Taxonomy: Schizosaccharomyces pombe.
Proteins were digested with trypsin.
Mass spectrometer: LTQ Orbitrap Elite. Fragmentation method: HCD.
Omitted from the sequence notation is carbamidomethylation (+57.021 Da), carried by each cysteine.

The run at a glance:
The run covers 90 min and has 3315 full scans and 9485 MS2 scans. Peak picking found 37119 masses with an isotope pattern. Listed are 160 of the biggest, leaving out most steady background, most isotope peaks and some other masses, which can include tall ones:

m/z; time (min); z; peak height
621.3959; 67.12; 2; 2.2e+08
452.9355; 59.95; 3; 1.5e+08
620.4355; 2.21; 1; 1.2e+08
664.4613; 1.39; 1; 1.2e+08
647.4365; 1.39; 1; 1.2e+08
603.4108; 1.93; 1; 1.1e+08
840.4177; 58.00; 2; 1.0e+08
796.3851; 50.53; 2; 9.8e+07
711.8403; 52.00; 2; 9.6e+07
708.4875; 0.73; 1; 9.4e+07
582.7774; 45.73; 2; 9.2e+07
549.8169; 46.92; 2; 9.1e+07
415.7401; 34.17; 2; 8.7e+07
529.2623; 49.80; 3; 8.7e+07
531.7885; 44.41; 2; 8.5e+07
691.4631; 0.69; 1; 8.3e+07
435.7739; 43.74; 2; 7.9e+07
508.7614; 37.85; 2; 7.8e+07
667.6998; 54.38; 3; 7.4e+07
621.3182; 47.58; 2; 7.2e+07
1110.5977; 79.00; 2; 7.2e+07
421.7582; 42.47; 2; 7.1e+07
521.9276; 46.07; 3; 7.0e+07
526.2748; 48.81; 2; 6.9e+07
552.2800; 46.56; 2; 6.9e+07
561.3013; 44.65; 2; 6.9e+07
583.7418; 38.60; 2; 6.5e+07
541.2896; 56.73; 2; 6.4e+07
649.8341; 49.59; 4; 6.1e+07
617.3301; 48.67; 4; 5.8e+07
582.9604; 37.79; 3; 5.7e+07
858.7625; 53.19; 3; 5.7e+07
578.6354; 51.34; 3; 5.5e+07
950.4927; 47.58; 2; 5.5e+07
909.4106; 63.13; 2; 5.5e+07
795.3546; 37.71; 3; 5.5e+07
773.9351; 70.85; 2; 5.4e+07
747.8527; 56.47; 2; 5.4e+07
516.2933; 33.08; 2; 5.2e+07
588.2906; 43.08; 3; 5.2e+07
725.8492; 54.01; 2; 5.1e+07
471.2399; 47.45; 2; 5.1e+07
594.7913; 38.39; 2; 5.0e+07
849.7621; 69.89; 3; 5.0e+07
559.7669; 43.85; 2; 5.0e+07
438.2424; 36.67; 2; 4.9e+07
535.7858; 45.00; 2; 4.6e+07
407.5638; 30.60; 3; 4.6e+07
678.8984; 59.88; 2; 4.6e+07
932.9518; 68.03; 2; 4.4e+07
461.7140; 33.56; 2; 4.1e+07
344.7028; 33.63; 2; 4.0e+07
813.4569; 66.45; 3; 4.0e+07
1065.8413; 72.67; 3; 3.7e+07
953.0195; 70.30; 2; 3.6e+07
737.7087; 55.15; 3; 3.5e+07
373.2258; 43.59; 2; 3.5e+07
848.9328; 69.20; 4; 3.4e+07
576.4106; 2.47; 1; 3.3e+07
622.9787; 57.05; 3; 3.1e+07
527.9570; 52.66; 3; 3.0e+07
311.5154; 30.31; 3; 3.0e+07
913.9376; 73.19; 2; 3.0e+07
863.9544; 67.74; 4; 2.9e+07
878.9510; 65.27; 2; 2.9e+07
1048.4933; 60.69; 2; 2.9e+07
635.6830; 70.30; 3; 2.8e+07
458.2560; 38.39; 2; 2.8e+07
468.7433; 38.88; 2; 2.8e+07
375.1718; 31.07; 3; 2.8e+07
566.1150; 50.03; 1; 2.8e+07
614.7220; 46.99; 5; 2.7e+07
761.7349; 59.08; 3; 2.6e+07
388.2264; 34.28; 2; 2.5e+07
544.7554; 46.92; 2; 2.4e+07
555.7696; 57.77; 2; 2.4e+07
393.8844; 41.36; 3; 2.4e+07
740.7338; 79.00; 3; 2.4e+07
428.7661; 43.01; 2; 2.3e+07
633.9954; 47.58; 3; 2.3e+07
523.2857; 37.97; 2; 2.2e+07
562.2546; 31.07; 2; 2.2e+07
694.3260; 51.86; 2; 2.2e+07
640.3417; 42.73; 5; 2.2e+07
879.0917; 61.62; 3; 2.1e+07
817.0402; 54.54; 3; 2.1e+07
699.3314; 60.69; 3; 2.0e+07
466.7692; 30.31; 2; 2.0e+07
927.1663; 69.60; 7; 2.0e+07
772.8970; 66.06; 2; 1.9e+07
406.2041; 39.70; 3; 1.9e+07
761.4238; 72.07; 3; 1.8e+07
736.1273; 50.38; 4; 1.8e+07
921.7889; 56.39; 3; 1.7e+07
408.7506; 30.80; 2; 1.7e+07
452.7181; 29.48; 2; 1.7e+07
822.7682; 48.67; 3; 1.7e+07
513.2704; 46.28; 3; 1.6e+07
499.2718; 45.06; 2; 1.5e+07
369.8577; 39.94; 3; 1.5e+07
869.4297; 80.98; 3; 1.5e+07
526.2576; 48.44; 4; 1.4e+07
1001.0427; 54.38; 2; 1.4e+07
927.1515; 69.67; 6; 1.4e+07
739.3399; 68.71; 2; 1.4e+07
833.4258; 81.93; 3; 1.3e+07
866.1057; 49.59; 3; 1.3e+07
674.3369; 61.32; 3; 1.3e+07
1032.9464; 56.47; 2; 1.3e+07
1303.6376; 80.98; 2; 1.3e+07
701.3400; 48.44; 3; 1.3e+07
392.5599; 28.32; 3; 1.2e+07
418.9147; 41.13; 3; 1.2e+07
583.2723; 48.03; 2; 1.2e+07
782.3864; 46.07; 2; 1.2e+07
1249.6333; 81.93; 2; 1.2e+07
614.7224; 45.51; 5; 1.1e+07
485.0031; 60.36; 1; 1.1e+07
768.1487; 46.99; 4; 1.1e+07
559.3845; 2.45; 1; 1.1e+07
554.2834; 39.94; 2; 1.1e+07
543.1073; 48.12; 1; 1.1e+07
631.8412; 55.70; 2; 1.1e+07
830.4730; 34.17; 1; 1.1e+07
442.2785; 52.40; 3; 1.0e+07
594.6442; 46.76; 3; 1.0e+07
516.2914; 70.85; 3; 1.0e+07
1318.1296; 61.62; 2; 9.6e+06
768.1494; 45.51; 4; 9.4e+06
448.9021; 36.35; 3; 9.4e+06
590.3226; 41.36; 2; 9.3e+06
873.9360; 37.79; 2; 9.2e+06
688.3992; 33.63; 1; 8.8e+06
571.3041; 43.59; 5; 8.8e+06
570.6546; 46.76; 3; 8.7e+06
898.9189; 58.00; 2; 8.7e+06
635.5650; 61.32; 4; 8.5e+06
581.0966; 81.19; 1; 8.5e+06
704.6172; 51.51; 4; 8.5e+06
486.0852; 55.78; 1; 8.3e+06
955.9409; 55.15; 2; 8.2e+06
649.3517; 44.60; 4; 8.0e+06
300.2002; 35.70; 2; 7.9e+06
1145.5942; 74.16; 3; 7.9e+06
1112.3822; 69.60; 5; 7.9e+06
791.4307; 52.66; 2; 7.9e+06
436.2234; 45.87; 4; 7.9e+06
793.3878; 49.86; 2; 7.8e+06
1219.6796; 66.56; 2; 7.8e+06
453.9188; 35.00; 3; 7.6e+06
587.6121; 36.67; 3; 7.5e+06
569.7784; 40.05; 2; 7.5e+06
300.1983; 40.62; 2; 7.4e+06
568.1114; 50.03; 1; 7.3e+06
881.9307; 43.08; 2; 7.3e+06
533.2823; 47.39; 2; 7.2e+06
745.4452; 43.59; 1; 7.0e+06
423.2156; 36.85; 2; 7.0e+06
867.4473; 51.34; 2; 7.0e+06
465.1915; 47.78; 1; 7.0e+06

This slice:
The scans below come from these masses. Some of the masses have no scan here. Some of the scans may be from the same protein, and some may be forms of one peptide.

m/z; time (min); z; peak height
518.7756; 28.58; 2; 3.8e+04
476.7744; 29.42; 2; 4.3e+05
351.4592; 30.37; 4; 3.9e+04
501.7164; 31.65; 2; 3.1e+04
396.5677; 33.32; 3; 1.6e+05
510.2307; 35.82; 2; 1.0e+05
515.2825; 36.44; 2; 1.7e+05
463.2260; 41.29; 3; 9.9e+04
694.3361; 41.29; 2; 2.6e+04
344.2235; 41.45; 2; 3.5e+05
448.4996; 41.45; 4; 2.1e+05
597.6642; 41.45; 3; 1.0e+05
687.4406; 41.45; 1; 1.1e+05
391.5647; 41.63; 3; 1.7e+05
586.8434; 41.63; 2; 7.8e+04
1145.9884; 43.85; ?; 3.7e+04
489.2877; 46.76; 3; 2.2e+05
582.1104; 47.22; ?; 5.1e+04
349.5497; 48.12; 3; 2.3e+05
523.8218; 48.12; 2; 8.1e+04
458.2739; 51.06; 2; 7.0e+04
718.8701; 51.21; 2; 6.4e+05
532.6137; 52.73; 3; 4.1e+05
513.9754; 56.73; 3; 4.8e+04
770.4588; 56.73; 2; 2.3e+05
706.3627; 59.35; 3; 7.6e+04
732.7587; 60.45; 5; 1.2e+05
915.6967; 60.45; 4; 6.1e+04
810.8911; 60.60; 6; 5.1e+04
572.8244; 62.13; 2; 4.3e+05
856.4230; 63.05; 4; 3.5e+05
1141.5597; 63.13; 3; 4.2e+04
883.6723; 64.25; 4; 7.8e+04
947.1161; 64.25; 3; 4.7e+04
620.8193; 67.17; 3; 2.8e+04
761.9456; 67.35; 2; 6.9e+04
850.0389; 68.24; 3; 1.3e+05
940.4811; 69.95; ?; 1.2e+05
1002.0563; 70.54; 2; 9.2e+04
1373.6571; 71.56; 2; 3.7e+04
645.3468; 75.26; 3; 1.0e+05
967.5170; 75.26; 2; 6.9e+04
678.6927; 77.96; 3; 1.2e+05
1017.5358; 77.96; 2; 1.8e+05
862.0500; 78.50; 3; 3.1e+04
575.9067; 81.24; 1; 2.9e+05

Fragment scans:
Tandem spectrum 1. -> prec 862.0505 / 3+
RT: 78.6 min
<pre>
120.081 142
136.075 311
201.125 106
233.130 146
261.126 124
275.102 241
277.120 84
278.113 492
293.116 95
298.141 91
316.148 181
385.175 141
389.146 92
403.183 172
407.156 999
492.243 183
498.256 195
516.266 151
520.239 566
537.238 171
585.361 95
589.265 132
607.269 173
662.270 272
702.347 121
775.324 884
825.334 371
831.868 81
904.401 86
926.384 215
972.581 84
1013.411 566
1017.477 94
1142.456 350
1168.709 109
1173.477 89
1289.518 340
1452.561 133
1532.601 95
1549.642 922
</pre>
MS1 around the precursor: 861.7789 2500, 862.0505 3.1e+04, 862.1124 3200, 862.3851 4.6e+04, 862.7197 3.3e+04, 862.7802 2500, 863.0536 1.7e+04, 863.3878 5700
Annotated peaks: 662.270 -> y5, 825.334 -> y6, 926.384 -> y7, 1013.411 -> y8, 1142.456 -> y9, 1289.518 -> y10, 1549.642 -> y12, 775.324 -> y12^2, 831.868 -> y13^2, 293.116 -> b2, 407.156 -> b3, 520.239 -> b4, 607.269 -> b5, 1532.601 -> y12-17, 275.102 -> b2-18, 389.146 -> b3-18, 589.265 -> b5-18, 702.347 -> b6-18, 904.401 -> b8-18, 1017.477 -> b9-18, 492.243 -> a4, 278.113 -> int YN, 298.141 -> int SLD-18, 316.148 -> int SLD, 403.183 -> int SLDS, 120.081 -> F immonium, 136.075 -> Y immonium
Putative peptide: [Acetyl]-SYNISLDSLPYFESTYNEEDR, 99%
Source protein: Pre-mRNA-splicing factor cwf7 (cwf7, Q9USV3)

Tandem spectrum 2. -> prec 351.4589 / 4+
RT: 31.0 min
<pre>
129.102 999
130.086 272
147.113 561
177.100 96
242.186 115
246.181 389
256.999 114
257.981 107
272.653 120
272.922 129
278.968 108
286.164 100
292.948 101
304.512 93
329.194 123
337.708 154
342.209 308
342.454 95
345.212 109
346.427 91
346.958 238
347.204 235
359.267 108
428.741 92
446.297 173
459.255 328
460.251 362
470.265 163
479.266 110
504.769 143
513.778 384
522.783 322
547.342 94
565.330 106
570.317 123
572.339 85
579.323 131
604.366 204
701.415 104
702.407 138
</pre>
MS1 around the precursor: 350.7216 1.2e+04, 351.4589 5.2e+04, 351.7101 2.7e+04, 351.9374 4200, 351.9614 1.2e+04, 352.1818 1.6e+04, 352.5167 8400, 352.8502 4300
Annotated peaks: 147.113 -> y1, 246.181 -> y2, 359.267 -> y3, 446.297 -> y4, 547.342 -> y5, 604.366 -> y6, 701.415 -> y7, 177.100 -> b3^2, 702.407 -> b6, 428.741 -> b8^2, 286.164 -> b8^3, 479.266 -> b9^2, 522.783 -> b10^2, 579.323 -> b11^2, 129.102 -> y1-18, 130.086 -> y1-17, 342.209 -> y7-18^2, 470.265 -> b9-18^2, 513.778 -> b10-18^2, 570.317 -> b11-18^2, 346.958 -> precursor-18^4, 347.204 -> precursor-17^4
Putative peptide: SKHVIHPGTSLVK, 50% / SKHVIHPGTSIVK, 50%
These differ only by I and L, which have the same mass.
Source protein: Large ribosomal subunit protein eL33B (rpl35a, Q9USG6) (or a close relative)

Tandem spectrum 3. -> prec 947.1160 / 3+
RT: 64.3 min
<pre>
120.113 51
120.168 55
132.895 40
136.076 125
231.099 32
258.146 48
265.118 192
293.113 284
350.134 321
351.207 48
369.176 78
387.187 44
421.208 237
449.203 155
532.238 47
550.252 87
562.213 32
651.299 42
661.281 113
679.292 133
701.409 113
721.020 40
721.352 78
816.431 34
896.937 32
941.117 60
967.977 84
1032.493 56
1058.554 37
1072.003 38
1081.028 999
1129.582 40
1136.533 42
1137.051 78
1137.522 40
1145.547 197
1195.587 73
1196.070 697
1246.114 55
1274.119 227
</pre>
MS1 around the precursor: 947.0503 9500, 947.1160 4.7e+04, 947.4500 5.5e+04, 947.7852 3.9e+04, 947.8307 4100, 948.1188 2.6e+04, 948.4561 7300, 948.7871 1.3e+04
Annotated peaks: 701.409 -> y6, 351.207 -> y6^2, 816.431 -> y7, 1058.554 -> y9, 967.977 -> y17^2, 1032.493 -> y18^2, 1081.028 -> y19^2, 1145.547 -> y20^2, 1196.070 -> y21^2, 1274.119 -> y23^2, 293.113 -> b2, 350.134 -> b3, 449.203 -> b4, 550.252 -> b5, 679.292 -> b6, 1136.533 -> y20-18^2, 532.238 -> b5-18, 661.281 -> b6-18, 265.118 -> a2, 421.208 -> a4, 651.299 -> a6, 941.117 -> precursor-18^3, 231.099 -> int TE, 258.146 -> int GVT, 387.187 -> int EGVT, 136.076 -> Y immonium
Putative peptide: YEGVTEPEGEFELTEAIEDGPRPFK, 90%
Source protein: Large ribosomal subunit protein uL18A (rpl501, P52822) (or a close relative)

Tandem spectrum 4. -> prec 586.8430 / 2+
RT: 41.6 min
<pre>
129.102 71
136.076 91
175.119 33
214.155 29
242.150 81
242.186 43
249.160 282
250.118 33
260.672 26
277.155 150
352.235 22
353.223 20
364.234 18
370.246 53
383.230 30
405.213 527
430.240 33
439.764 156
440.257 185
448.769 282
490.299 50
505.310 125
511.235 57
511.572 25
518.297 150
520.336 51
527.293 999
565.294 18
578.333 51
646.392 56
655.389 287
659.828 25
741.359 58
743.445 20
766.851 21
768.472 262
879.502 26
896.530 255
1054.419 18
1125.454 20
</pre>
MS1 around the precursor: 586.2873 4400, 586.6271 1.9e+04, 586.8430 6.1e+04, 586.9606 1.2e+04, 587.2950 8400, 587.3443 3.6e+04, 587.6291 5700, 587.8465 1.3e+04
Annotated peaks: 175.119 -> y1, 430.240 -> y4, 527.293 -> y5, 655.389 -> y6, 768.472 -> y7, 896.530 -> y8, 448.769 -> y8^2, 505.310 -> y9^2, 277.155 -> b2, 405.213 -> b3, 518.297 -> b4, 646.392 -> b5, 743.445 -> b6, 439.764 -> y8-18^2, 879.502 -> b8-18, 440.257 -> b8-18^2, 249.160 -> a2, 490.299 -> a4, 578.333 -> precursor-17^2, 214.155 -> int IQ-28, 242.150 -> int IQ, 242.186 -> int LK, 370.246 -> int QLK, 136.076 -> Y immonium
Putative peptide: YIQLKPPGTR, 98%
Source protein: Pre-mRNA-splicing factor cwf7 (cwf7, Q9USV3)

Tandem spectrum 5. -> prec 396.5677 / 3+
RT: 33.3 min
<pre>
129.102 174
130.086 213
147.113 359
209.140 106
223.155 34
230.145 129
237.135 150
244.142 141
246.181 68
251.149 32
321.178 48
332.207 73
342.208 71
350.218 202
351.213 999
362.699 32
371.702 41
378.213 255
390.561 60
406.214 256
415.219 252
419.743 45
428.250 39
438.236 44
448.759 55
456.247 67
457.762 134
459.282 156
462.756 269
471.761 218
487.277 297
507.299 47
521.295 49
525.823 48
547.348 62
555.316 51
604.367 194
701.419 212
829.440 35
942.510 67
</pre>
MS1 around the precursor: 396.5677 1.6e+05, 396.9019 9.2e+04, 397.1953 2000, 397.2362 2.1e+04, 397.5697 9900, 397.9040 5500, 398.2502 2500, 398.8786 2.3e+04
Annotated peaks: 147.113 -> y1, 246.181 -> y2, 547.348 -> y5, 604.367 -> y6, 701.419 -> y7, 351.213 -> y7^2, 419.743 -> y8^2, 525.823 -> y10^2, 237.135 -> b2, 350.218 -> b3, 487.277 -> b4, 244.142 -> b4^2, 321.178 -> b6^2, 371.702 -> b7^2, 415.219 -> b8^2, 942.510 -> b9, 471.761 -> b9^2, 521.295 -> b10^2, 129.102 -> y1-18, 130.086 -> y1-17, 342.208 -> y7-18^2, 332.207 -> b3-18, 362.699 -> b7-18^2, 406.214 -> b8-18^2, 462.756 -> b9-18^2, 209.140 -> a2, 459.282 -> a4, 390.561 -> precursor-18^3, 223.155 -> int IH-28, 251.149 -> int IH, 456.247 -> int PGTSL, 555.316 -> int PGTSLV
Putative peptide: HVIHPGTSLVK, 50% / HVIHPGTSIVK, 50%
These differ only by I and L, which have the same mass.
Source protein: Large ribosomal subunit protein eL33B (rpl35a, Q9USG6) (or a close relative)

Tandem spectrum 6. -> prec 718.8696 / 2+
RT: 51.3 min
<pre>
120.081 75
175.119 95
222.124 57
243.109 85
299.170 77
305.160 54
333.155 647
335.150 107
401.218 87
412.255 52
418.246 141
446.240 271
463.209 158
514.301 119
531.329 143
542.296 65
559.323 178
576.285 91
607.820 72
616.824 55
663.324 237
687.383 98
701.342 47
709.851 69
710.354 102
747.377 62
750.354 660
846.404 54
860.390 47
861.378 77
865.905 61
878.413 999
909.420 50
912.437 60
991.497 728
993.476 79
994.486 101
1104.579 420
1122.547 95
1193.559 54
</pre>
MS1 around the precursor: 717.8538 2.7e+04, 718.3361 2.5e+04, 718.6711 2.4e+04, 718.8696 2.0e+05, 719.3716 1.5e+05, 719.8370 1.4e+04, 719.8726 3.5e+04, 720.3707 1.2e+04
Annotated peaks: 175.119 -> y1, 335.150 -> y2, 463.209 -> y3, 576.285 -> y4, 663.324 -> y5, 750.354 -> y6, 878.413 -> y7, 991.497 -> y8, 1104.579 -> y9, 616.824 -> y10^2, 333.155 -> b3, 446.240 -> b4, 559.323 -> b5, 687.383 -> b6, 607.820 -> y10-18^2, 542.296 -> b5-17, 305.160 -> a3, 418.246 -> a4, 531.329 -> a5, 710.354 -> precursor-17^2, 299.170 -> int GQL, 412.255 -> int GQLL, 120.081 -> F immonium
Putative peptide: FGQLLQSSIQCR, 99%
Source protein: Pre-mRNA-splicing factor cwf7 (cwf7, Q9USV3)

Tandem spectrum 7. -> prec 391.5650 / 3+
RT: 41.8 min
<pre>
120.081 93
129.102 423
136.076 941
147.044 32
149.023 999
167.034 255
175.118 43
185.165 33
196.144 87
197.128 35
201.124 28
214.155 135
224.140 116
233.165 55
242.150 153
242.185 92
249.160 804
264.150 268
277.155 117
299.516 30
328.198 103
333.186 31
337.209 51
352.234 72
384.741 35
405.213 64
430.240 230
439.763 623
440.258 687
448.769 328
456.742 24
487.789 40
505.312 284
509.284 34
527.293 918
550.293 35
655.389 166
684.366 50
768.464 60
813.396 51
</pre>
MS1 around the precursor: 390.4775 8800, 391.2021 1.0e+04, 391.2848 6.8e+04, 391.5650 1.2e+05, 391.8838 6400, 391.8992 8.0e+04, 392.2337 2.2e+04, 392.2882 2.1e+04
Same neutral mass as scan 4, at another charge and at about the same time. Recurring here: scan 4's b2, b3, y1, y4, y5, y6, y8^2 and y9^2.
Annotated peaks: 175.118 -> y1, 333.186 -> y3, 430.240 -> y4, 527.293 -> y5, 264.150 -> y5^2, 655.389 -> y6, 328.198 -> y6^2, 384.741 -> y7^2, 448.769 -> y8^2, 299.516 -> y8^3, 505.312 -> y9^2, 337.209 -> y9^3, 277.155 -> b2, 405.213 -> b3, 509.284 -> y5-18, 439.763 -> y8-18^2, 440.258 -> b8-18^2, 249.160 -> a2, 214.155 -> int IQ-28, 242.150 -> int IQ, 242.185 -> int LK, 136.076 -> Y immonium
Putative peptide: YIQLKPPGTR, 99%
Source protein: Pre-mRNA-splicing factor cwf7 (cwf7, Q9USV3)

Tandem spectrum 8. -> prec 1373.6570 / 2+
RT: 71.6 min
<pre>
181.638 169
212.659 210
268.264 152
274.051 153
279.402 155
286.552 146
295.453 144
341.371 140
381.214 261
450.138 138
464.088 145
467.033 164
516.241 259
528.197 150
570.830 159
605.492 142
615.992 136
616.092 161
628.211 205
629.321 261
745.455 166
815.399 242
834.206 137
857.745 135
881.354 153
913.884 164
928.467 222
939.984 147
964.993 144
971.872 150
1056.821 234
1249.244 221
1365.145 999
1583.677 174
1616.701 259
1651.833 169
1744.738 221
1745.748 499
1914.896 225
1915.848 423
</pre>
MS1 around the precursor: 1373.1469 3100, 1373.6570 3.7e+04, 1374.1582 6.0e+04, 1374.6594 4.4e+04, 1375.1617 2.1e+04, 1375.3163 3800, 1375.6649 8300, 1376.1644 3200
Annotated peaks: 381.214 -> y3, 815.399 -> y7, 928.467 -> y8, 1914.896 -> y17, 516.241 -> b5-17, 629.321 -> b6-17, 1365.145 -> precursor-17^2
Putative peptide: QFSGLIADGIESDQLEDIYAEAYAK, 60% / another sequence or form, 40%
Source protein: Large ribosomal subunit protein uL18A (rpl501, P52822) (or a close relative), if the peptide is right

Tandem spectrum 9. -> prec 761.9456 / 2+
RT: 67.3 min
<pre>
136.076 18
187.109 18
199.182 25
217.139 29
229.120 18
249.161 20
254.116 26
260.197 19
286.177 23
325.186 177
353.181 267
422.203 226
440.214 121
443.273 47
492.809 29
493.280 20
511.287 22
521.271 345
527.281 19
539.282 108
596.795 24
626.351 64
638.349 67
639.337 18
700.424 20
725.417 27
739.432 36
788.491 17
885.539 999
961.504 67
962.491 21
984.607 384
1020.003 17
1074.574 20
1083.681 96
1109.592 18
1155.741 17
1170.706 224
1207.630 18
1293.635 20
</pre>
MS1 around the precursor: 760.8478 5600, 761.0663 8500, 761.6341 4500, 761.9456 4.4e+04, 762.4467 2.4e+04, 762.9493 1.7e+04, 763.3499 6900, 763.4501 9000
Annotated peaks: 260.197 -> y2, 788.491 -> y8, 885.539 -> y9, 443.273 -> y9^2, 984.607 -> y10, 492.809 -> y10^2, 1083.681 -> y11, 1170.706 -> y12, 254.116 -> b3, 353.181 -> b4, 440.214 -> b5, 539.282 -> b6, 638.349 -> b7, 422.203 -> b5-18, 521.271 -> b6-18, 962.491 -> b11-18, 325.186 -> a4, 511.287 -> a6, 187.109 -> int VS, 286.177 -> int VSV, 527.281 -> int PSASAL
Putative peptide: [Gln->pyro-Glu]-QAAVSVVPSASALVIK, 90%
Source protein: Large ribosomal subunit protein uL11A (rpl1201, P0CT83)

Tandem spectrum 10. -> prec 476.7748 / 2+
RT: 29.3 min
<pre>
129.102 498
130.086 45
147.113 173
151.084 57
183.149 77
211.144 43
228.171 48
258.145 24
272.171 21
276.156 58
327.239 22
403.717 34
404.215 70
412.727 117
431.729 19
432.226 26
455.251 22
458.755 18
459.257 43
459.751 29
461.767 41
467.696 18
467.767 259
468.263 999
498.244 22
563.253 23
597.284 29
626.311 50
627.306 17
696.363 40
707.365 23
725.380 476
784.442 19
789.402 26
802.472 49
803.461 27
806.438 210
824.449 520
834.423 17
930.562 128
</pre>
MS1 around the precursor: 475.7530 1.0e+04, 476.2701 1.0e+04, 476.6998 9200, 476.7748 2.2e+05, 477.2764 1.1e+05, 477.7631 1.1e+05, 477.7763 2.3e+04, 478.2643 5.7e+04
Annotated peaks: 147.113 -> y1, 626.311 -> y5, 725.380 -> y6, 824.449 -> y7, 412.727 -> y7^2, 228.171 -> b2, 327.239 -> b3, 806.438 -> b7, 129.102 -> y1-18, 130.086 -> y1-17, 707.365 -> y6-18, 404.215 -> y7-17^2, 211.144 -> b2-17, 467.767 -> precursor-18^2, 468.263 -> precursor-17^2
Putative peptide: KVVQSLEK plus a sodium ion in place of a proton (+21.982 Da), site not determined, 90%
Source protein: Small ribosomal subunit protein eS19A (rps1901, P58234) (or a close relative)

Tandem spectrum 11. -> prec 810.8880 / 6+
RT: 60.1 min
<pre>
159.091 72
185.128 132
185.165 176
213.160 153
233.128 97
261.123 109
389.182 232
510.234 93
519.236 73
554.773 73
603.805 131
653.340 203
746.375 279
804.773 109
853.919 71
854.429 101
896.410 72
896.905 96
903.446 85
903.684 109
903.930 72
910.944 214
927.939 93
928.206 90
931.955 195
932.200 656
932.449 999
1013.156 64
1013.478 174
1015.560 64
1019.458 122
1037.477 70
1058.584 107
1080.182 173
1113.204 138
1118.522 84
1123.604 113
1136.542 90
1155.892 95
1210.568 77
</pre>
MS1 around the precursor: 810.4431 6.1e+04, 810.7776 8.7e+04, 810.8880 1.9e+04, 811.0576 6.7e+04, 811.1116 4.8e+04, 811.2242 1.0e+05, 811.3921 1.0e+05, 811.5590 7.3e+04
Annotated peaks: nothing assigned
Putative peptide: no peptide assigned

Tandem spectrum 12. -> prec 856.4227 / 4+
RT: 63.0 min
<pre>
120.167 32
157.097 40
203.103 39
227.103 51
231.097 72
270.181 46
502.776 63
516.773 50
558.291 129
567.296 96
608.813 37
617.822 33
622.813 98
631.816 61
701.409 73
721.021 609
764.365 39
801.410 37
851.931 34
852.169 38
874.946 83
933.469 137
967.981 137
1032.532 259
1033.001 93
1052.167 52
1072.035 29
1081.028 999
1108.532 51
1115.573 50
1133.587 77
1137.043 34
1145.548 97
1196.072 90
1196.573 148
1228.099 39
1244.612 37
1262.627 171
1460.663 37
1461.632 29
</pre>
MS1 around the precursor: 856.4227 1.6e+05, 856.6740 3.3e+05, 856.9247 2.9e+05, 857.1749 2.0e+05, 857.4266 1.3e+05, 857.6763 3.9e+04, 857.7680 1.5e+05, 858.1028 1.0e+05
Relative to scan 3, this peptide measures about 583.34 Da heavier. The peaks in common include scan 3's y6, y17^2, y19^2, y20^2 and y21^2. Shifted by that mass: scan 3's b3 to 933.469 (b9 here), b4 to 1032.532 (b10 here), b5 to 1133.587 (b11 here), b6 to 1262.627 (b12 here).
Annotated peaks: 701.409 -> y6, 801.410 -> y14^2, 874.946 -> y15^2, 967.981 -> y17^2, 1081.028 -> y19^2, 721.021 -> y19^3, 1145.548 -> y20^2, 1196.072 -> y21^2, 1108.532 -> y30^3, 157.097 -> b2, 270.181 -> b3, 933.469 -> b9, 1032.532 -> b10, 516.773 -> b10^2, 1133.587 -> b11, 567.296 -> b11^2, 1262.627 -> b12, 631.816 -> b12^2, 1137.043 -> y20-17^2, 1115.573 -> b11-18, 558.291 -> b11-18^2, 1244.612 -> b12-18, 622.813 -> b12-18^2, 764.365 -> b15-18^2, 852.169 -> precursor-17^4, 203.103 -> int TE-28, 227.103 -> int EP, 231.097 -> int TE, 1196.573 -> y21^2+i
Putative peptide: VGLADKYEGVTEPEGEFELTEAIEDGPRPFK, 90%
Source protein: Large ribosomal subunit protein uL18A (rpl501, P52822) (or a close relative)

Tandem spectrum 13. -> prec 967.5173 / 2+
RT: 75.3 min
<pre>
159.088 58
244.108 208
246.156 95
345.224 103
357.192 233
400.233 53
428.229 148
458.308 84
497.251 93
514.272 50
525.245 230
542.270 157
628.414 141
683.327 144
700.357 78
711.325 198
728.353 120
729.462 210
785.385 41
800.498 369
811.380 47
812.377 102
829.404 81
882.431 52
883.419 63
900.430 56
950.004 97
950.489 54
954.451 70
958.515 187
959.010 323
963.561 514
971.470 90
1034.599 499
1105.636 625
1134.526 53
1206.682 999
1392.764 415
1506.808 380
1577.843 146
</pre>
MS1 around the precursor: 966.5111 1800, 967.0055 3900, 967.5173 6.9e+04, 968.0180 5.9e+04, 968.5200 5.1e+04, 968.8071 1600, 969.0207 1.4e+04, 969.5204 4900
Annotated peaks: 246.156 -> y2, 345.224 -> y3, 458.308 -> y4, 628.414 -> y6, 729.462 -> y7, 800.498 -> y8, 963.561 -> y9, 1034.599 -> y10, 1105.636 -> y11, 1206.682 -> y12, 1392.764 -> y13, 1506.808 -> y14, 1577.843 -> y15, 244.108 -> b2, 357.192 -> b3, 428.229 -> b4, 542.270 -> b5, 728.353 -> b6, 829.404 -> b7, 900.430 -> b8, 971.470 -> b9, 525.245 -> b5-17, 711.325 -> b6-17, 812.377 -> b7-17, 882.431 -> b8-18, 954.451 -> b9-17, 400.233 -> a4, 700.357 -> a6, 958.515 -> precursor-18^2, 959.010 -> precursor-17^2
Putative peptide: WGLANWTAAYATGLLVAR, 99%
Source protein: Large ribosomal subunit protein uL18A (rpl501, P52822) (or a close relative)

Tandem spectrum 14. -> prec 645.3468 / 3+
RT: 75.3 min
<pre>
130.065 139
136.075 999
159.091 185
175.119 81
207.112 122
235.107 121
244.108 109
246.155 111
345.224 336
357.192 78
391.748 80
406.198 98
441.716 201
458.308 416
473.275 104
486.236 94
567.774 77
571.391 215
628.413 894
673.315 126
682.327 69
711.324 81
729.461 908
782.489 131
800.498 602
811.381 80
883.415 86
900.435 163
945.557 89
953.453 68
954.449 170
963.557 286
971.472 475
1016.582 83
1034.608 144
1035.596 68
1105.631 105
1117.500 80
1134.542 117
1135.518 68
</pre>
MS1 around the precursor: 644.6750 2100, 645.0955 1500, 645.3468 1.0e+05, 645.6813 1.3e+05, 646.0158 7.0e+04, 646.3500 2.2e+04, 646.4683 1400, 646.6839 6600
The same neutral mass as scan 13, in a different charge state and at about the same time. The peaks in common include that scan's y2, y3, y4, y6, y7, y8, y9 and y11.
Annotated peaks: 175.119 -> y1, 246.155 -> y2, 345.224 -> y3, 458.308 -> y4, 571.391 -> y5, 628.413 -> y6, 729.461 -> y7, 800.498 -> y8, 963.557 -> y9, 1105.631 -> y11, 244.108 -> b2, 357.192 -> b3, 900.435 -> b8, 971.472 -> b9, 1134.542 -> b10, 782.489 -> y8-18, 391.748 -> y8-18^2, 945.557 -> y9-18, 473.275 -> y9-18^2, 1016.582 -> y10-18, 711.324 -> b6-17, 811.381 -> b7-18, 883.415 -> b8-17, 953.453 -> b9-18, 954.449 -> b9-17, 1117.500 -> b10-17, 207.112 -> int AY-28, 235.107 -> int AY, 136.075 -> Y immonium, 159.091 -> W immonium
Putative peptide: WGLANWTAAYATGLLVAR, 99%
Source protein: Large ribosomal subunit protein uL18A (rpl501, P52822) (or a close relative)

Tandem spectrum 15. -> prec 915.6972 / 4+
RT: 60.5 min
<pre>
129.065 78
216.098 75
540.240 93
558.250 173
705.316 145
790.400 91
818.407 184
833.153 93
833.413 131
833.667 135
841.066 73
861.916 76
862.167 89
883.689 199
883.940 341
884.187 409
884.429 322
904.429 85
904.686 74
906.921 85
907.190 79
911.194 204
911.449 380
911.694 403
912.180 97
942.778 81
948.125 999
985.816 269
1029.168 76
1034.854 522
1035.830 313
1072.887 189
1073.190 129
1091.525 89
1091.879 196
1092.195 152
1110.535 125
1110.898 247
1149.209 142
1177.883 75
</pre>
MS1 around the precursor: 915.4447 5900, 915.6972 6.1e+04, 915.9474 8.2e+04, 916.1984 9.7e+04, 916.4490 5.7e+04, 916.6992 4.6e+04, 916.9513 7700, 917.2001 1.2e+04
Annotated peaks: 841.066 -> y21^3, 948.125 -> y24^3, 985.816 -> y25^3, 1034.854 -> y26^3, 1091.525 -> y28^3, 1110.535 -> y29^3, 861.916 -> y30^4, 1177.883 -> y31^3, 129.065 -> b2, 216.098 -> b3, 558.250 -> b7, 705.316 -> b8, 818.407 -> b9, 904.429 -> b18^2, 540.240 -> b7-18, 790.400 -> a9, 911.194 -> precursor-18^4, 911.449 -> precursor-17^4, 862.167 -> y30^4+i, 911.694 -> precursor-17^4+i
Putative peptide: GASDGGLFIPHSPNRFPGFDIETEELDDETLRK, 90%
Source protein: Large ribosomal subunit protein uL18A (rpl501, P52822) (or a close relative)

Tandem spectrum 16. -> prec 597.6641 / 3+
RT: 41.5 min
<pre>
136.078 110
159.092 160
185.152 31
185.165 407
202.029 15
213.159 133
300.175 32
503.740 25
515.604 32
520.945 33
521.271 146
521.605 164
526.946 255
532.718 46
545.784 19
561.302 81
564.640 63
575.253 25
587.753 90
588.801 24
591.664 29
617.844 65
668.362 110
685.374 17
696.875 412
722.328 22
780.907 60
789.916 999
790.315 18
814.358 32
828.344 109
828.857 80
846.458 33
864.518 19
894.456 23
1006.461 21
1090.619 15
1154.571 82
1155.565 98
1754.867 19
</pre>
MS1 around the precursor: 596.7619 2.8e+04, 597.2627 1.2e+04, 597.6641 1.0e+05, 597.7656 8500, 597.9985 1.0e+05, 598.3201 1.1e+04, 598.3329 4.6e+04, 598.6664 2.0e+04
Annotated peaks: 894.456 -> y9, 561.302 -> y11^2, 617.844 -> y12^2, 668.362 -> y13^2, 696.875 -> y14^2, 789.916 -> y15^2, 526.946 -> y15^3, 846.458 -> y16^2, 564.640 -> y16^3, 213.159 -> b2, 780.907 -> y15-18^2, 185.165 -> a2, 591.664 -> precursor-18^3, 159.092 -> W immonium
Putative peptide: VIWGTIARPHGNSGAVR, 90%
Source protein: Large ribosomal subunit protein eL33B (rpl35a, Q9USG6)

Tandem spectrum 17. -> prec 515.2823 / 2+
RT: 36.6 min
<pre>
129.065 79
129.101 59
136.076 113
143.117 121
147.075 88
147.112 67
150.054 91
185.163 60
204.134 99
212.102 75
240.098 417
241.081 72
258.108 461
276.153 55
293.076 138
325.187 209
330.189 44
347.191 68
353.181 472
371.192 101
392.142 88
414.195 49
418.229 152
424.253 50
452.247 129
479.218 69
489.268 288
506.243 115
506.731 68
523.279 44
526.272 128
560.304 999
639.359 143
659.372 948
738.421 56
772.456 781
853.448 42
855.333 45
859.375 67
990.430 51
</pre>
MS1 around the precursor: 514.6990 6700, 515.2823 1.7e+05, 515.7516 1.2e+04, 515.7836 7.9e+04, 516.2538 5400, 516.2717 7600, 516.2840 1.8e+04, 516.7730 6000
Annotated peaks: 147.112 -> y1, 276.153 -> y2, 347.191 -> y3, 418.229 -> y4, 489.268 -> y5, 560.304 -> y6, 659.372 -> y7, 330.189 -> y7^2, 772.456 -> y8, 258.108 -> b2, 371.192 -> b3, 129.101 -> y1-18, 240.098 -> b2-18, 241.081 -> b2-17, 353.181 -> b3-18, 452.247 -> b4-18
Putative peptide: EQIVAAAAEK, 99%
Source protein: Large ribosomal subunit protein uL30B (rpl702, P25457)

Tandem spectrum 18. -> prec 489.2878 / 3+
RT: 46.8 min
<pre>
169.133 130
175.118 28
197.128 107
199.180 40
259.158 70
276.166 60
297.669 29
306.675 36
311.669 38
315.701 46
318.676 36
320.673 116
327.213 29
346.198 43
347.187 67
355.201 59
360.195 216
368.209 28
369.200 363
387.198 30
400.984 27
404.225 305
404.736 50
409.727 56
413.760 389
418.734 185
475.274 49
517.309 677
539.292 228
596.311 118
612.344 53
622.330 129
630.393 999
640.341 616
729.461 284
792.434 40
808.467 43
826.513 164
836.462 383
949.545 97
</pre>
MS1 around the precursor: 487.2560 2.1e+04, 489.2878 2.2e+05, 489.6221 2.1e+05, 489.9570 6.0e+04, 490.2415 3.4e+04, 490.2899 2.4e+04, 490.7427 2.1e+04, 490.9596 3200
Annotated peaks: 175.118 -> y1, 276.166 -> y2, 404.225 -> y3, 517.309 -> y4, 259.158 -> y4^2, 630.393 -> y5, 315.701 -> y5^2, 729.461 -> y6, 826.513 -> y7, 413.760 -> y7^2, 327.213 -> b3, 539.292 -> b5, 640.341 -> b6, 320.673 -> b6^2, 369.200 -> b7^2, 836.462 -> b8, 418.734 -> b8^2, 949.545 -> b9, 475.274 -> b9^2, 387.198 -> y3-17, 622.330 -> b6-18, 311.669 -> b6-18^2, 360.195 -> b7-18^2, 409.727 -> b8-18^2, 612.344 -> a6, 808.467 -> a8, 169.133 -> int PV-28, 197.128 -> int PV
Putative peptide: GRLPDTPVIIQTR, 99%
Source protein: Large ribosomal subunit protein uL15B (rpl2801, P57728)

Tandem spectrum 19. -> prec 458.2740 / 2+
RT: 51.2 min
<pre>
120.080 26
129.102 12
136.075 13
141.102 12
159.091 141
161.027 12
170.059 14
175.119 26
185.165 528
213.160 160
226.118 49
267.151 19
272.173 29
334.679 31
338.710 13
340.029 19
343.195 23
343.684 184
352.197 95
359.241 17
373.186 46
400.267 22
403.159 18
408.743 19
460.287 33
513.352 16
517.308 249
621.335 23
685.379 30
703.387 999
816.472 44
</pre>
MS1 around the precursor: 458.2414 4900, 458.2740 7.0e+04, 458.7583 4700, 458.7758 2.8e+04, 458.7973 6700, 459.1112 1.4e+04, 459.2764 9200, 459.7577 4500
Against scan 16, this peptide measures about 875.44 Da lighter. The peaks in common include scan 16's b2. Moved by the same mass, divided by the ion's charge: that scan's y15^2 to 352.197 (y6^2 here), y16^2 to 408.743 (y7^2 here).
Annotated peaks: 175.119 -> y1, 359.241 -> y3, 460.287 -> y4, 517.308 -> y5, 703.387 -> y6, 352.197 -> y6^2, 816.472 -> y7, 408.743 -> y7^2, 213.160 -> b2, 685.379 -> y6-18, 343.195 -> y6-18^2, 343.684 -> y6-17^2, 185.165 -> a2, 159.091 -> W immonium
Putative peptide: VIWGTIAR, 99%
Source protein: Large ribosomal subunit protein eL33B (rpl35a, Q9USG6)

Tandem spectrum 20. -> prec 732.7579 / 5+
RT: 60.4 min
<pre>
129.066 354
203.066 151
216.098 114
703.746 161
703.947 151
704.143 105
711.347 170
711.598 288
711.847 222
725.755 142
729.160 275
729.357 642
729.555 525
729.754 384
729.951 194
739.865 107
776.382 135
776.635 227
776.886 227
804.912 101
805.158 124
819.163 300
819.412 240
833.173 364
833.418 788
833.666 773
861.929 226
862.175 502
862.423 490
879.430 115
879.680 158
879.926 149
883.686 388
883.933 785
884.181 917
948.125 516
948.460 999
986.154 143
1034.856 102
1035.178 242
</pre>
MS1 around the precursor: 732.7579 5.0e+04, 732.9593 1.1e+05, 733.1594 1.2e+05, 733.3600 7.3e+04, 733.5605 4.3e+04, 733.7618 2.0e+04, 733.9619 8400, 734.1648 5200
The same neutral mass as scan 15, at another charge and at about the same time. Shared peaks include that scan's b2, b3, y24^3 and y26^3.
Annotated peaks: 948.125 -> y24^3, 1034.856 -> y26^3, 129.066 -> b2, 216.098 -> b3, 729.160 -> precursor-18^5, 729.357 -> precursor-17^5, 729.555 -> precursor-17^5+i, 729.754 -> precursor-17^5+2i, 729.951 -> precursor-17^5+3i, 948.460 -> y24^3+i
Putative peptide: GASDGGLFIPHSPNRFPGFDIETEELDDETLRK, 60% / another sequence or form, 40%
Source protein: Large ribosomal subunit protein uL18A (rpl501, P52822) (or a close relative), if the peptide is right

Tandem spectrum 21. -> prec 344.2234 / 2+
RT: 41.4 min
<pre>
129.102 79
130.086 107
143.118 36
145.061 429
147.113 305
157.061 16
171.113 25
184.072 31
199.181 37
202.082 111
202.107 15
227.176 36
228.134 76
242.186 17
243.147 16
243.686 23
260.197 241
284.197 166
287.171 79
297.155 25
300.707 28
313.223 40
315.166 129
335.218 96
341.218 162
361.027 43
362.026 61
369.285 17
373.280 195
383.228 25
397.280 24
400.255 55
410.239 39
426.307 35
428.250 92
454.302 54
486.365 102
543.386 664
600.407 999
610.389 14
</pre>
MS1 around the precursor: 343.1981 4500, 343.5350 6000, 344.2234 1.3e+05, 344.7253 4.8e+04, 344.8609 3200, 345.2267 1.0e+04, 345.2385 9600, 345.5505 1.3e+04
Annotated peaks: 147.113 -> y1, 260.197 -> y2, 373.280 -> y3, 486.365 -> y4, 243.686 -> y4^2, 543.386 -> y5, 600.407 -> y6, 300.707 -> y6^2, 145.061 -> b2, 202.082 -> b3, 315.166 -> b4, 428.250 -> b5, 129.102 -> y1-18, 130.086 -> y1-17, 242.186 -> y2-18, 184.072 -> b3-18, 297.155 -> b4-18, 410.239 -> b5-18, 287.171 -> a4, 400.255 -> a5, 335.218 -> precursor-18^2, 143.118 -> int GL-28, 171.113 -> int GL, 199.181 -> int LL-28, 227.176 -> int LL, 228.134 -> int GGL, 284.197 -> int GLL, 341.218 -> int GGLL, 397.280 -> int GLLI
Putative peptide: SGGLLIK, 99%
Source protein: Pre-mRNA-splicing factor cwf7 (cwf7, Q9USV3) (or a close relative)

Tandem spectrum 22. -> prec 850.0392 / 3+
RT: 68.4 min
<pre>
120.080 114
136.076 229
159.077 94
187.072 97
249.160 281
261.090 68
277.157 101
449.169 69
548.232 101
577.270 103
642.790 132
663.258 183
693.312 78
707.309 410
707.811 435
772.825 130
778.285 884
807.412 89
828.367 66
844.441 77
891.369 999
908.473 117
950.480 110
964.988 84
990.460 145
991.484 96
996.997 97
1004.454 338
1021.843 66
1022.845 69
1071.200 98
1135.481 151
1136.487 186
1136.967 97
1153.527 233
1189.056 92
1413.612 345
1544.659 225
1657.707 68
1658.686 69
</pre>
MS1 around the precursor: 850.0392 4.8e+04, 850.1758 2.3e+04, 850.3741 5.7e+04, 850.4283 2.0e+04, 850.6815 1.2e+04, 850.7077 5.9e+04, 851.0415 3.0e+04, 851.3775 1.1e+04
Annotated peaks: 548.232 -> y4, 663.258 -> y5, 778.285 -> y6, 891.369 -> y7, 1004.454 -> y8, 1135.481 -> y9, 1136.487 -> y19^2, 277.157 -> b2, 990.460 -> b9, 1153.527 -> b10, 577.270 -> b10^2, 642.790 -> b11^2, 1413.612 -> b12, 707.309 -> b12^2, 1544.659 -> b13, 772.825 -> b13^2, 249.160 -> a2, 261.090 -> int ME, 136.076 -> Y immonium, 707.811 -> b12^2+i
Putative peptide: YIYGGHVAEYMEMLIDDDEER, 99%
Source protein: Large ribosomal subunit protein uL18A (rpl501, P52822) (or a close relative)

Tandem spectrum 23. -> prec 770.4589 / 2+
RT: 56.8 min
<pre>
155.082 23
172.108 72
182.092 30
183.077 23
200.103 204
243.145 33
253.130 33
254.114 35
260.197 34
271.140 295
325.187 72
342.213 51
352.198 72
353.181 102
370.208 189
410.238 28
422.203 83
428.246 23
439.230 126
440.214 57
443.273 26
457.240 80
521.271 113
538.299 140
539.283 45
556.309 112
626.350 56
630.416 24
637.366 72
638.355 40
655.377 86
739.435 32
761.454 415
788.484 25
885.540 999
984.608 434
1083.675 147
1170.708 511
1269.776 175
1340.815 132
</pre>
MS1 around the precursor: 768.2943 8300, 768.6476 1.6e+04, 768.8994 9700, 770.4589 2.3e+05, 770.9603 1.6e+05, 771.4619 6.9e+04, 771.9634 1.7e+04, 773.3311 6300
Compared with scan 9, this peptide measures about 17.03 Da heavier. The peaks in common include scan 9's y2, y8, y9, y9^2, y10, y11 and y12. Shifted by that mass: that scan's b3 to 271.140, b4 to 370.208, b5 to 457.240, b6 to 556.309, b7 to 655.377.
Annotated peaks: 260.197 -> y2, 630.416 -> y6, 788.484 -> y8, 885.540 -> y9, 443.273 -> y9^2, 984.608 -> y10, 1083.675 -> y11, 1170.708 -> y12, 1269.776 -> y13, 1340.815 -> y14, 200.103 -> b2, 271.140 -> b3, 370.208 -> b4, 457.240 -> b5, 556.309 -> b6, 655.377 -> b7, 182.092 -> b2-18, 183.077 -> b2-17, 253.130 -> b3-18, 254.114 -> b3-17, 352.198 -> b4-18, 353.181 -> b4-17, 439.230 -> b5-18, 440.214 -> b5-17, 538.299 -> b6-18, 539.283 -> b6-17, 637.366 -> b7-18, 638.355 -> b7-17, 172.108 -> a2, 243.145 -> a3, 342.213 -> a4, 761.454 -> precursor-18^2
Putative peptide: QAAVSVVPSASALVIK, 99%
Source protein: Large ribosomal subunit protein uL11A (rpl1201, P0CT83)

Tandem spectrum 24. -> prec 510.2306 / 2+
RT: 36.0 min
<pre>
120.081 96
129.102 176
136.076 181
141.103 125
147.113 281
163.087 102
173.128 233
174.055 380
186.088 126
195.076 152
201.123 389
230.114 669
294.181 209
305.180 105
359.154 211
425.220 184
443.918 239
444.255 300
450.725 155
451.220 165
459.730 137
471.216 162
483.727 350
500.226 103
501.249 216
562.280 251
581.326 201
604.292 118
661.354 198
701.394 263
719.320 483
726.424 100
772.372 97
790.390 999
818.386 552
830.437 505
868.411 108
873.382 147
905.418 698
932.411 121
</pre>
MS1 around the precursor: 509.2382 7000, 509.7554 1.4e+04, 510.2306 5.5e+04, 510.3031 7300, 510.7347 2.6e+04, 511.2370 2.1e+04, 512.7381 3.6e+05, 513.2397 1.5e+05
Annotated peaks: nothing assigned
Putative peptide: unassigned

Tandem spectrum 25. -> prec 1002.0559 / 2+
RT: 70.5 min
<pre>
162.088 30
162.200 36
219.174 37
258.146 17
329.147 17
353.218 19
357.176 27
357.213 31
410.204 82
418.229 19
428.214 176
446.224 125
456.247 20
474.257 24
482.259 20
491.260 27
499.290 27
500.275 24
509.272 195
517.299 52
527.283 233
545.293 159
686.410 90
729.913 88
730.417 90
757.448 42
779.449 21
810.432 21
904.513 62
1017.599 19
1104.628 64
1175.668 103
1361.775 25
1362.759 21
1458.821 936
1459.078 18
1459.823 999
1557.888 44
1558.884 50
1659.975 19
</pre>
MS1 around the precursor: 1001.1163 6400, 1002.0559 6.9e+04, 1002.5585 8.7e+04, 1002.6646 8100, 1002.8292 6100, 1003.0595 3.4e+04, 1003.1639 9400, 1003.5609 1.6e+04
Annotated peaks: 686.410 -> y6, 757.448 -> y7, 904.513 -> y8, 1017.599 -> y9, 1104.628 -> y10, 1175.668 -> y11, 1361.775 -> y13, 1458.821 -> y14, 729.913 -> y14^2, 1557.888 -> y15, 779.449 -> y15^2, 258.146 -> b3, 446.224 -> b5, 545.293 -> b6, 428.214 -> b5-18, 527.283 -> b6-18, 810.432 -> b9-18, 418.229 -> a5, 517.299 -> a6, 730.417 -> y14^2+i, 1459.823 -> y14+i, 1558.884 -> y15+i
Putative peptide: VASSTVPSVASIFAPESLLK, 99%
Source protein: Large ribosomal subunit protein uL30B (rpl702, P25457)

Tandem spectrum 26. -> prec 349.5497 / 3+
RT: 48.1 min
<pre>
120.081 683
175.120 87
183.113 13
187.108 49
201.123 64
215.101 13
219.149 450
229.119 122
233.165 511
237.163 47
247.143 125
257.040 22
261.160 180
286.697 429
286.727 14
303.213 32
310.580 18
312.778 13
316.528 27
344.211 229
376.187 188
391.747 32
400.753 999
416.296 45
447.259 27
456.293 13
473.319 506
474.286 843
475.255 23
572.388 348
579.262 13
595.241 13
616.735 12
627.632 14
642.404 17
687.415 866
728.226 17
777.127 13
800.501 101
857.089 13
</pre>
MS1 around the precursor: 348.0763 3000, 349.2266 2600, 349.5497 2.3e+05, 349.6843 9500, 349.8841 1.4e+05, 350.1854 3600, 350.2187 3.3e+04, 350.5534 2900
Annotated peaks: 175.120 -> y1, 303.213 -> y2, 416.296 -> y3, 473.319 -> y4, 237.163 -> y4^2, 572.388 -> y5, 286.697 -> y5^2, 687.415 -> y6, 344.211 -> y6^2, 800.501 -> y7, 400.753 -> y7^2, 474.286 -> y8^2, 316.528 -> y8^3, 247.143 -> b2, 475.255 -> b4, 456.293 -> y4-17, 391.747 -> y7-18^2, 219.149 -> a2, 447.259 -> a4, 187.108 -> int DV-28, 201.123 -> int LD-28, 215.101 -> int DV, 229.119 -> int LD, 233.165 -> int FL-28, 261.160 -> int FL, 376.187 -> int FLD, 120.081 -> F immonium
Putative peptide: VFLDVGLKR, 99%
Source protein: Large ribosomal subunit protein uL18A (rpl501, P52822) (or a close relative)

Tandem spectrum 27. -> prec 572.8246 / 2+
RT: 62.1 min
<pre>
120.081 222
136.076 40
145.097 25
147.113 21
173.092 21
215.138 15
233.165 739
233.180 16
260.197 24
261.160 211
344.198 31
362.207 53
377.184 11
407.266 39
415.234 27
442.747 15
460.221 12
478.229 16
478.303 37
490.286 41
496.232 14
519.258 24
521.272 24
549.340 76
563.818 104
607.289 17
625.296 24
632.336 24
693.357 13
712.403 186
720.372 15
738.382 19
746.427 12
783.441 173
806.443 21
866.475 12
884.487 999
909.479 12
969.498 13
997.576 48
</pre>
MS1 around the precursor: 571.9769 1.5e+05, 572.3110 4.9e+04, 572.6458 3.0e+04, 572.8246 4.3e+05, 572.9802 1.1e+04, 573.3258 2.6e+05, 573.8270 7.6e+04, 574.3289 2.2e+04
Annotated peaks: 147.113 -> y1, 260.197 -> y2, 407.266 -> y3, 478.303 -> y4, 549.340 -> y5, 712.403 -> y6, 783.441 -> y7, 884.487 -> y8, 442.747 -> y8^2, 997.576 -> y9, 261.160 -> b2, 362.207 -> b3, 738.382 -> b7, 866.475 -> y8-18, 490.286 -> y9-18^2, 344.198 -> b3-18, 415.234 -> b4-18, 720.372 -> b7-18, 233.165 -> a2, 563.818 -> precursor-18^2, 145.097 -> int TA-28, 173.092 -> int TA, 215.138 -> int IT, 377.184 -> int AYAA, 120.081 -> F immonium, 136.076 -> Y immonium
Putative peptide: FITAYAAFLK, 99%
Source protein: Small ribosomal subunit protein eS19A (rps1901, P58234)

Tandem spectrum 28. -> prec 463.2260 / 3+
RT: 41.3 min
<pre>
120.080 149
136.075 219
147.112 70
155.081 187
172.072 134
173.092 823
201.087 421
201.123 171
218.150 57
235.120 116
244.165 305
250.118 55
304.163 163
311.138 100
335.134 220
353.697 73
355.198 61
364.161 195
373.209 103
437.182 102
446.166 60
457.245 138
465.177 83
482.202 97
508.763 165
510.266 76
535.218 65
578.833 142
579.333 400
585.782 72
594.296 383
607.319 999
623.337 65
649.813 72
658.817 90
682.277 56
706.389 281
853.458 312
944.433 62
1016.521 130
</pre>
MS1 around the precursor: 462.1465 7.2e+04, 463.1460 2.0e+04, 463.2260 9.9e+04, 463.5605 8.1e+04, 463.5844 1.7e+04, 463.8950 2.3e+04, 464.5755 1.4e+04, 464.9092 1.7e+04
Annotated peaks: 147.112 -> y1, 244.165 -> y2, 373.209 -> y3, 510.266 -> y4, 607.319 -> y5, 304.163 -> y5^2, 706.389 -> y6, 353.697 -> y6^2, 853.458 -> y7, 1016.521 -> y8, 508.763 -> y8^2, 594.296 -> y10^2, 658.817 -> y11^2, 201.087 -> b2, 535.218 -> b5, 682.277 -> b6, 355.198 -> y3-18, 585.782 -> y10-17^2, 649.813 -> y11-18^2, 173.092 -> a2, 172.072 -> int GN, 235.120 -> int PH, 311.138 -> int YF, 335.134 -> int GNY, 364.161 -> int PHE, 482.202 -> int GNYF, 120.080 -> F immonium, 136.075 -> Y immonium
Putative peptide: AEGNYFVPHEPK, 99%
Source protein: Large ribosomal subunit protein uL30B (rpl702, P25457)

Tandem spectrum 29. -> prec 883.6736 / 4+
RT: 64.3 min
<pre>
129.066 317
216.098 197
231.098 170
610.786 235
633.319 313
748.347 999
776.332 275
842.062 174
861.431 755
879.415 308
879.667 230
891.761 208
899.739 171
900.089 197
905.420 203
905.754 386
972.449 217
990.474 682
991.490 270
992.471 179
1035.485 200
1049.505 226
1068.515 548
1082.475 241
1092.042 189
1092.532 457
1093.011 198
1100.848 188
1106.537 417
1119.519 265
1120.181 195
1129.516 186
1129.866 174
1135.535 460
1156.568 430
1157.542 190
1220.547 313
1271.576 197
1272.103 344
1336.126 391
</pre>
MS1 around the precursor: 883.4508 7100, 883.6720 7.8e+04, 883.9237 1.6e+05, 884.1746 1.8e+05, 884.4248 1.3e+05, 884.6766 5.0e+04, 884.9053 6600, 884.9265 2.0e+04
Against scan 15, the neutral mass is about 128.09 Da lighter. Shared peaks include that scan's b2 and b3. Shifted by that mass, divided by the ion's charge: that scan's y24^3 to 905.420 (y23^3 here).
Annotated peaks: 633.319 -> y5, 748.347 -> y6, 861.431 -> y7, 990.474 -> y8, 1119.519 -> y9, 610.786 -> y10^2, 905.420 -> y23^3, 129.066 -> b2, 216.098 -> b3, 1092.042 -> b21^2, 1156.568 -> b22^2, 1336.126 -> b25^2, 879.415 -> precursor-17^4, 231.098 -> int ET, 879.667 -> precursor-17^4+i, 905.754 -> y23^3+i
Putative peptide: GASDGGLFIPHSPNRFPGFDIETEELDDETLR, 90%
Source protein: Large ribosomal subunit protein uL18A (rpl501, P52822) (or a close relative)

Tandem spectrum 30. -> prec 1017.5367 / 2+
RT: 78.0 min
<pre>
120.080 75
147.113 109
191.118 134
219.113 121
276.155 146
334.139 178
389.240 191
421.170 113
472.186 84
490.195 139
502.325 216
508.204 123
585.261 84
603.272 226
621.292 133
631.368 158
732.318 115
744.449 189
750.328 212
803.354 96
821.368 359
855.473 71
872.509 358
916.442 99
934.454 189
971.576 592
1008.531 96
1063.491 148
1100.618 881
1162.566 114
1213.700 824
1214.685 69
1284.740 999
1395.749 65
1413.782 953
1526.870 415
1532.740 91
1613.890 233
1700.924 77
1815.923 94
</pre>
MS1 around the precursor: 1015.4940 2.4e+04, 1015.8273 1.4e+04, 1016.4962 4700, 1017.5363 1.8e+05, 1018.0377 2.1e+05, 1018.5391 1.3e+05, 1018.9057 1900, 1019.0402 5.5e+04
Annotated peaks: 147.113 -> y1, 276.155 -> y2, 389.240 -> y3, 502.325 -> y4, 631.368 -> y5, 744.449 -> y6, 872.509 -> y7, 971.576 -> y8, 1100.618 -> y9, 1213.700 -> y10, 1284.740 -> y11, 1413.782 -> y12, 1526.870 -> y13, 1613.890 -> y14, 1700.924 -> y15, 219.113 -> b2, 334.139 -> b3, 421.170 -> b4, 508.204 -> b5, 621.292 -> b6, 750.328 -> b7, 821.368 -> b8, 934.454 -> b9, 1063.491 -> b10, 1162.566 -> b11, 1532.740 -> b14, 855.473 -> y7-17, 490.195 -> b5-18, 603.272 -> b6-18, 732.318 -> b7-18, 803.354 -> b8-18, 916.442 -> b9-18, 191.118 -> a2, 1008.531 -> precursor-18^2, 120.080 -> F immonium
Putative peptide: AFDSSLEALEVQLELLEK, 99%
Source protein: Pre-mRNA-splicing factor cwf7 (cwf7, Q9USV3)

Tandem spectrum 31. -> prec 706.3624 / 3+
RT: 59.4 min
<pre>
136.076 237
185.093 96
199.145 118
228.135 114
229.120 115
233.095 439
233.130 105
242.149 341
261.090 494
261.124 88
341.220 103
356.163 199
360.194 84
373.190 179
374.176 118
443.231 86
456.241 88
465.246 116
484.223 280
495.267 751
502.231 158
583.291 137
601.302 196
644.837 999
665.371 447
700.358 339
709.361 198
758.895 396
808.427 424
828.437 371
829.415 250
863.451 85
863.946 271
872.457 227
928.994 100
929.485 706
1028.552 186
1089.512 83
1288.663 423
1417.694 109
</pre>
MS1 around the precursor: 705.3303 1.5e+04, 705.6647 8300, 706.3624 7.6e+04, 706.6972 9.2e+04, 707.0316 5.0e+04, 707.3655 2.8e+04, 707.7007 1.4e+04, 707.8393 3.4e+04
Annotated peaks: 495.267 -> y4, 665.371 -> y6, 828.437 -> y7, 929.485 -> y8, 465.246 -> y8^2, 1028.552 -> y9, 1288.663 -> y11, 644.837 -> y11^2, 1417.694 -> y12, 709.361 -> y12^2, 758.895 -> y13^2, 808.427 -> y14^2, 872.457 -> y15^2, 928.994 -> y16^2, 261.090 -> b2, 374.176 -> b3, 502.231 -> b4, 601.302 -> b5, 700.358 -> b6, 829.415 -> b7, 1089.512 -> b9, 456.241 -> y8-18^2, 863.451 -> y15-18^2, 863.946 -> y15-17^2, 356.163 -> b3-18, 484.223 -> b4-18, 583.291 -> b5-18, 233.095 -> a2, 199.145 -> int VV, 228.135 -> int QV, 229.120 -> int VE, 233.130 -> int PY-28, 242.149 -> int LQ, 261.124 -> int PY, 341.220 -> int LQV, 360.194 -> int PYV, 373.190 -> int MLQ, 136.076 -> Y immonium
Putative peptide: EMLQVVEPYVTYGIPNHK, 99%
Source protein: Large ribosomal subunit protein uL30B (rpl702, P25457)

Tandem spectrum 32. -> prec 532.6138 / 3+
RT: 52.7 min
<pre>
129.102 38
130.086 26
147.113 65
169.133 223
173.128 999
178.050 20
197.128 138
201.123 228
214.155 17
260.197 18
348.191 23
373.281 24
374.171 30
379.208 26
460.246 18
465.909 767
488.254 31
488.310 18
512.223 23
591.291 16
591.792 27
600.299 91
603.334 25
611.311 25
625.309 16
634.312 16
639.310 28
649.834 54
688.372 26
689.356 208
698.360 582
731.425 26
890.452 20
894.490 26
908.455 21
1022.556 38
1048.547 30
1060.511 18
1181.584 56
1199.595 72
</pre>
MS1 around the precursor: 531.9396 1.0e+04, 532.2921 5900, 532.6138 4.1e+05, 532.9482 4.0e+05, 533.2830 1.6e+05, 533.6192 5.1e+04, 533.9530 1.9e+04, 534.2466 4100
Annotated peaks: nothing assigned
Putative peptide: unassigned

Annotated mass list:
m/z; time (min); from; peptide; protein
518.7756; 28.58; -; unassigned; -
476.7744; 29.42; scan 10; KVVQSLEK and a sodium ion in place of a proton (+21.982 Da), position not fixed by the fragments; rps1901 (or a close relative)
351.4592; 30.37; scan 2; SKHVIHPGTSLVK (I or L uncertain); rpl35a (or a close relative)
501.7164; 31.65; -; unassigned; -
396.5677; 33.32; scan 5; HVIHPGTSLVK (I or L uncertain); rpl35a (or a close relative)
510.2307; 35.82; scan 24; unassigned; -
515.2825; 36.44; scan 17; EQIVAAAAEK; rpl702
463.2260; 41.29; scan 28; AEGNYFVPHEPK; rpl702
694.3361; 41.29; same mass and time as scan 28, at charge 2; AEGNYFVPHEPK; rpl702
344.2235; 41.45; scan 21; SGGLLIK; cwf7 (or a close relative)
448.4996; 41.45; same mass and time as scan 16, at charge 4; VIWGTIARPHGNSGAVR; rpl35a
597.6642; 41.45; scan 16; VIWGTIARPHGNSGAVR; rpl35a
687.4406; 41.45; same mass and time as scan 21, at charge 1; SGGLLIK; cwf7 (or a close relative)
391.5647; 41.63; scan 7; YIQLKPPGTR; cwf7
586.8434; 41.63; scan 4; YIQLKPPGTR; cwf7
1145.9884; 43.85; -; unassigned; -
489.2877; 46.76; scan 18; GRLPDTPVIIQTR; rpl2801
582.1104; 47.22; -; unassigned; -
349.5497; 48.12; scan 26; VFLDVGLKR; rpl501 (or a close relative)
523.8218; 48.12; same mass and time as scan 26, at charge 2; VFLDVGLKR; rpl501 (or a close relative)
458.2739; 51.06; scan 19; VIWGTIAR; rpl35a
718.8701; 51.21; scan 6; FGQLLQSSIQCR; cwf7
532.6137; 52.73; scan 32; unassigned; -
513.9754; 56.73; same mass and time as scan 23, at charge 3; QAAVSVVPSASALVIK; rpl1201
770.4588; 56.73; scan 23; QAAVSVVPSASALVIK; rpl1201
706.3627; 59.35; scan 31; EMLQVVEPYVTYGIPNHK; rpl702
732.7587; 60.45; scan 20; GASDGGLFIPHSPNRFPGFDIETEELDDETLRK (uncertain); rpl501 (or a close relative), if the peptide is right
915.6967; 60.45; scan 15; GASDGGLFIPHSPNRFPGFDIETEELDDETLRK; rpl501 (or a close relative)
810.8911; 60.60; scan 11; unassigned; -
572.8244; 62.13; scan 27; FITAYAAFLK; rps1901
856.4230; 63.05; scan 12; VGLADKYEGVTEPEGEFELTEAIEDGPRPFK; rpl501 (or a close relative)
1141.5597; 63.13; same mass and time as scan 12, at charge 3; VGLADKYEGVTEPEGEFELTEAIEDGPRPFK; rpl501 (or a close relative)
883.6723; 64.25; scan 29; GASDGGLFIPHSPNRFPGFDIETEELDDETLR; rpl501 (or a close relative)
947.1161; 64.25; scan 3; YEGVTEPEGEFELTEAIEDGPRPFK; rpl501 (or a close relative)
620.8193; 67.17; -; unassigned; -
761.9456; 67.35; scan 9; [Gln->pyro-Glu]-QAAVSVVPSASALVIK; rpl1201
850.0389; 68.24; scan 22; YIYGGHVAEYMEMLIDDDEER; rpl501 (or a close relative)
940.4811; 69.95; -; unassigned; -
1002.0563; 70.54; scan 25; VASSTVPSVASIFAPESLLK; rpl702
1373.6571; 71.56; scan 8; QFSGLIADGIESDQLEDIYAEAYAK (uncertain); rpl501 (or a close relative), if the peptide is right
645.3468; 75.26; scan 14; WGLANWTAAYATGLLVAR; rpl501 (or a close relative)
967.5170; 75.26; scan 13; WGLANWTAAYATGLLVAR; rpl501 (or a close relative)
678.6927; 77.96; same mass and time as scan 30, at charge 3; AFDSSLEALEVQLELLEK; cwf7
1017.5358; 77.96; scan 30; AFDSSLEALEVQLELLEK; cwf7
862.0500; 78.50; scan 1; [Acetyl]-SYNISLDSLPYFESTYNEEDR; cwf7
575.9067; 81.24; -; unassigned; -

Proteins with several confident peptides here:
- Scans 1, 4, 6, 7, 21 and 30: 5 peptides of Pre-mRNA-splicing factor cwf7 (cwf7, Q9USV3). These scans cover residues 2-22, 36-42, 80-89, 119-136 and 170-181 of its 187 residues. 1 of the peptides could also come from a close relative.
- Scans 2, 5, 16 and 19: 4 peptides of Large ribosomal subunit protein eL33B (rpl35a, Q9USG6). These scans cover residues 20-32 and 67-83 of its 108 residues. 2 of the peptides could also come from a close relative.
- Scans 3, 12, 13, 14, 15, 22, 26 and 29: 7 peptides of Large ribosomal subunit protein uL18A (rpl501, P52822). These scans cover residues 90-107, 113-152 and 165-218 of its 294 residues. Each could also come from a close relative. Scans 8 and 20 may belong here too.
- Scans 10 and 27: 2 peptides of Small ribosomal subunit protein eS19A (rps1901, P58234). These scans cover residues 14-23 and 102-109 of its 144 residues. 1 of the peptides could also come from a close relative.
- Scans 17, 25, 28 and 31: 4 peptides of Large ribosomal subunit protein uL30B (rpl702, P25457). These scans cover residues 2-21, 31-40, 78-89 and 132-149 of its 250 residues.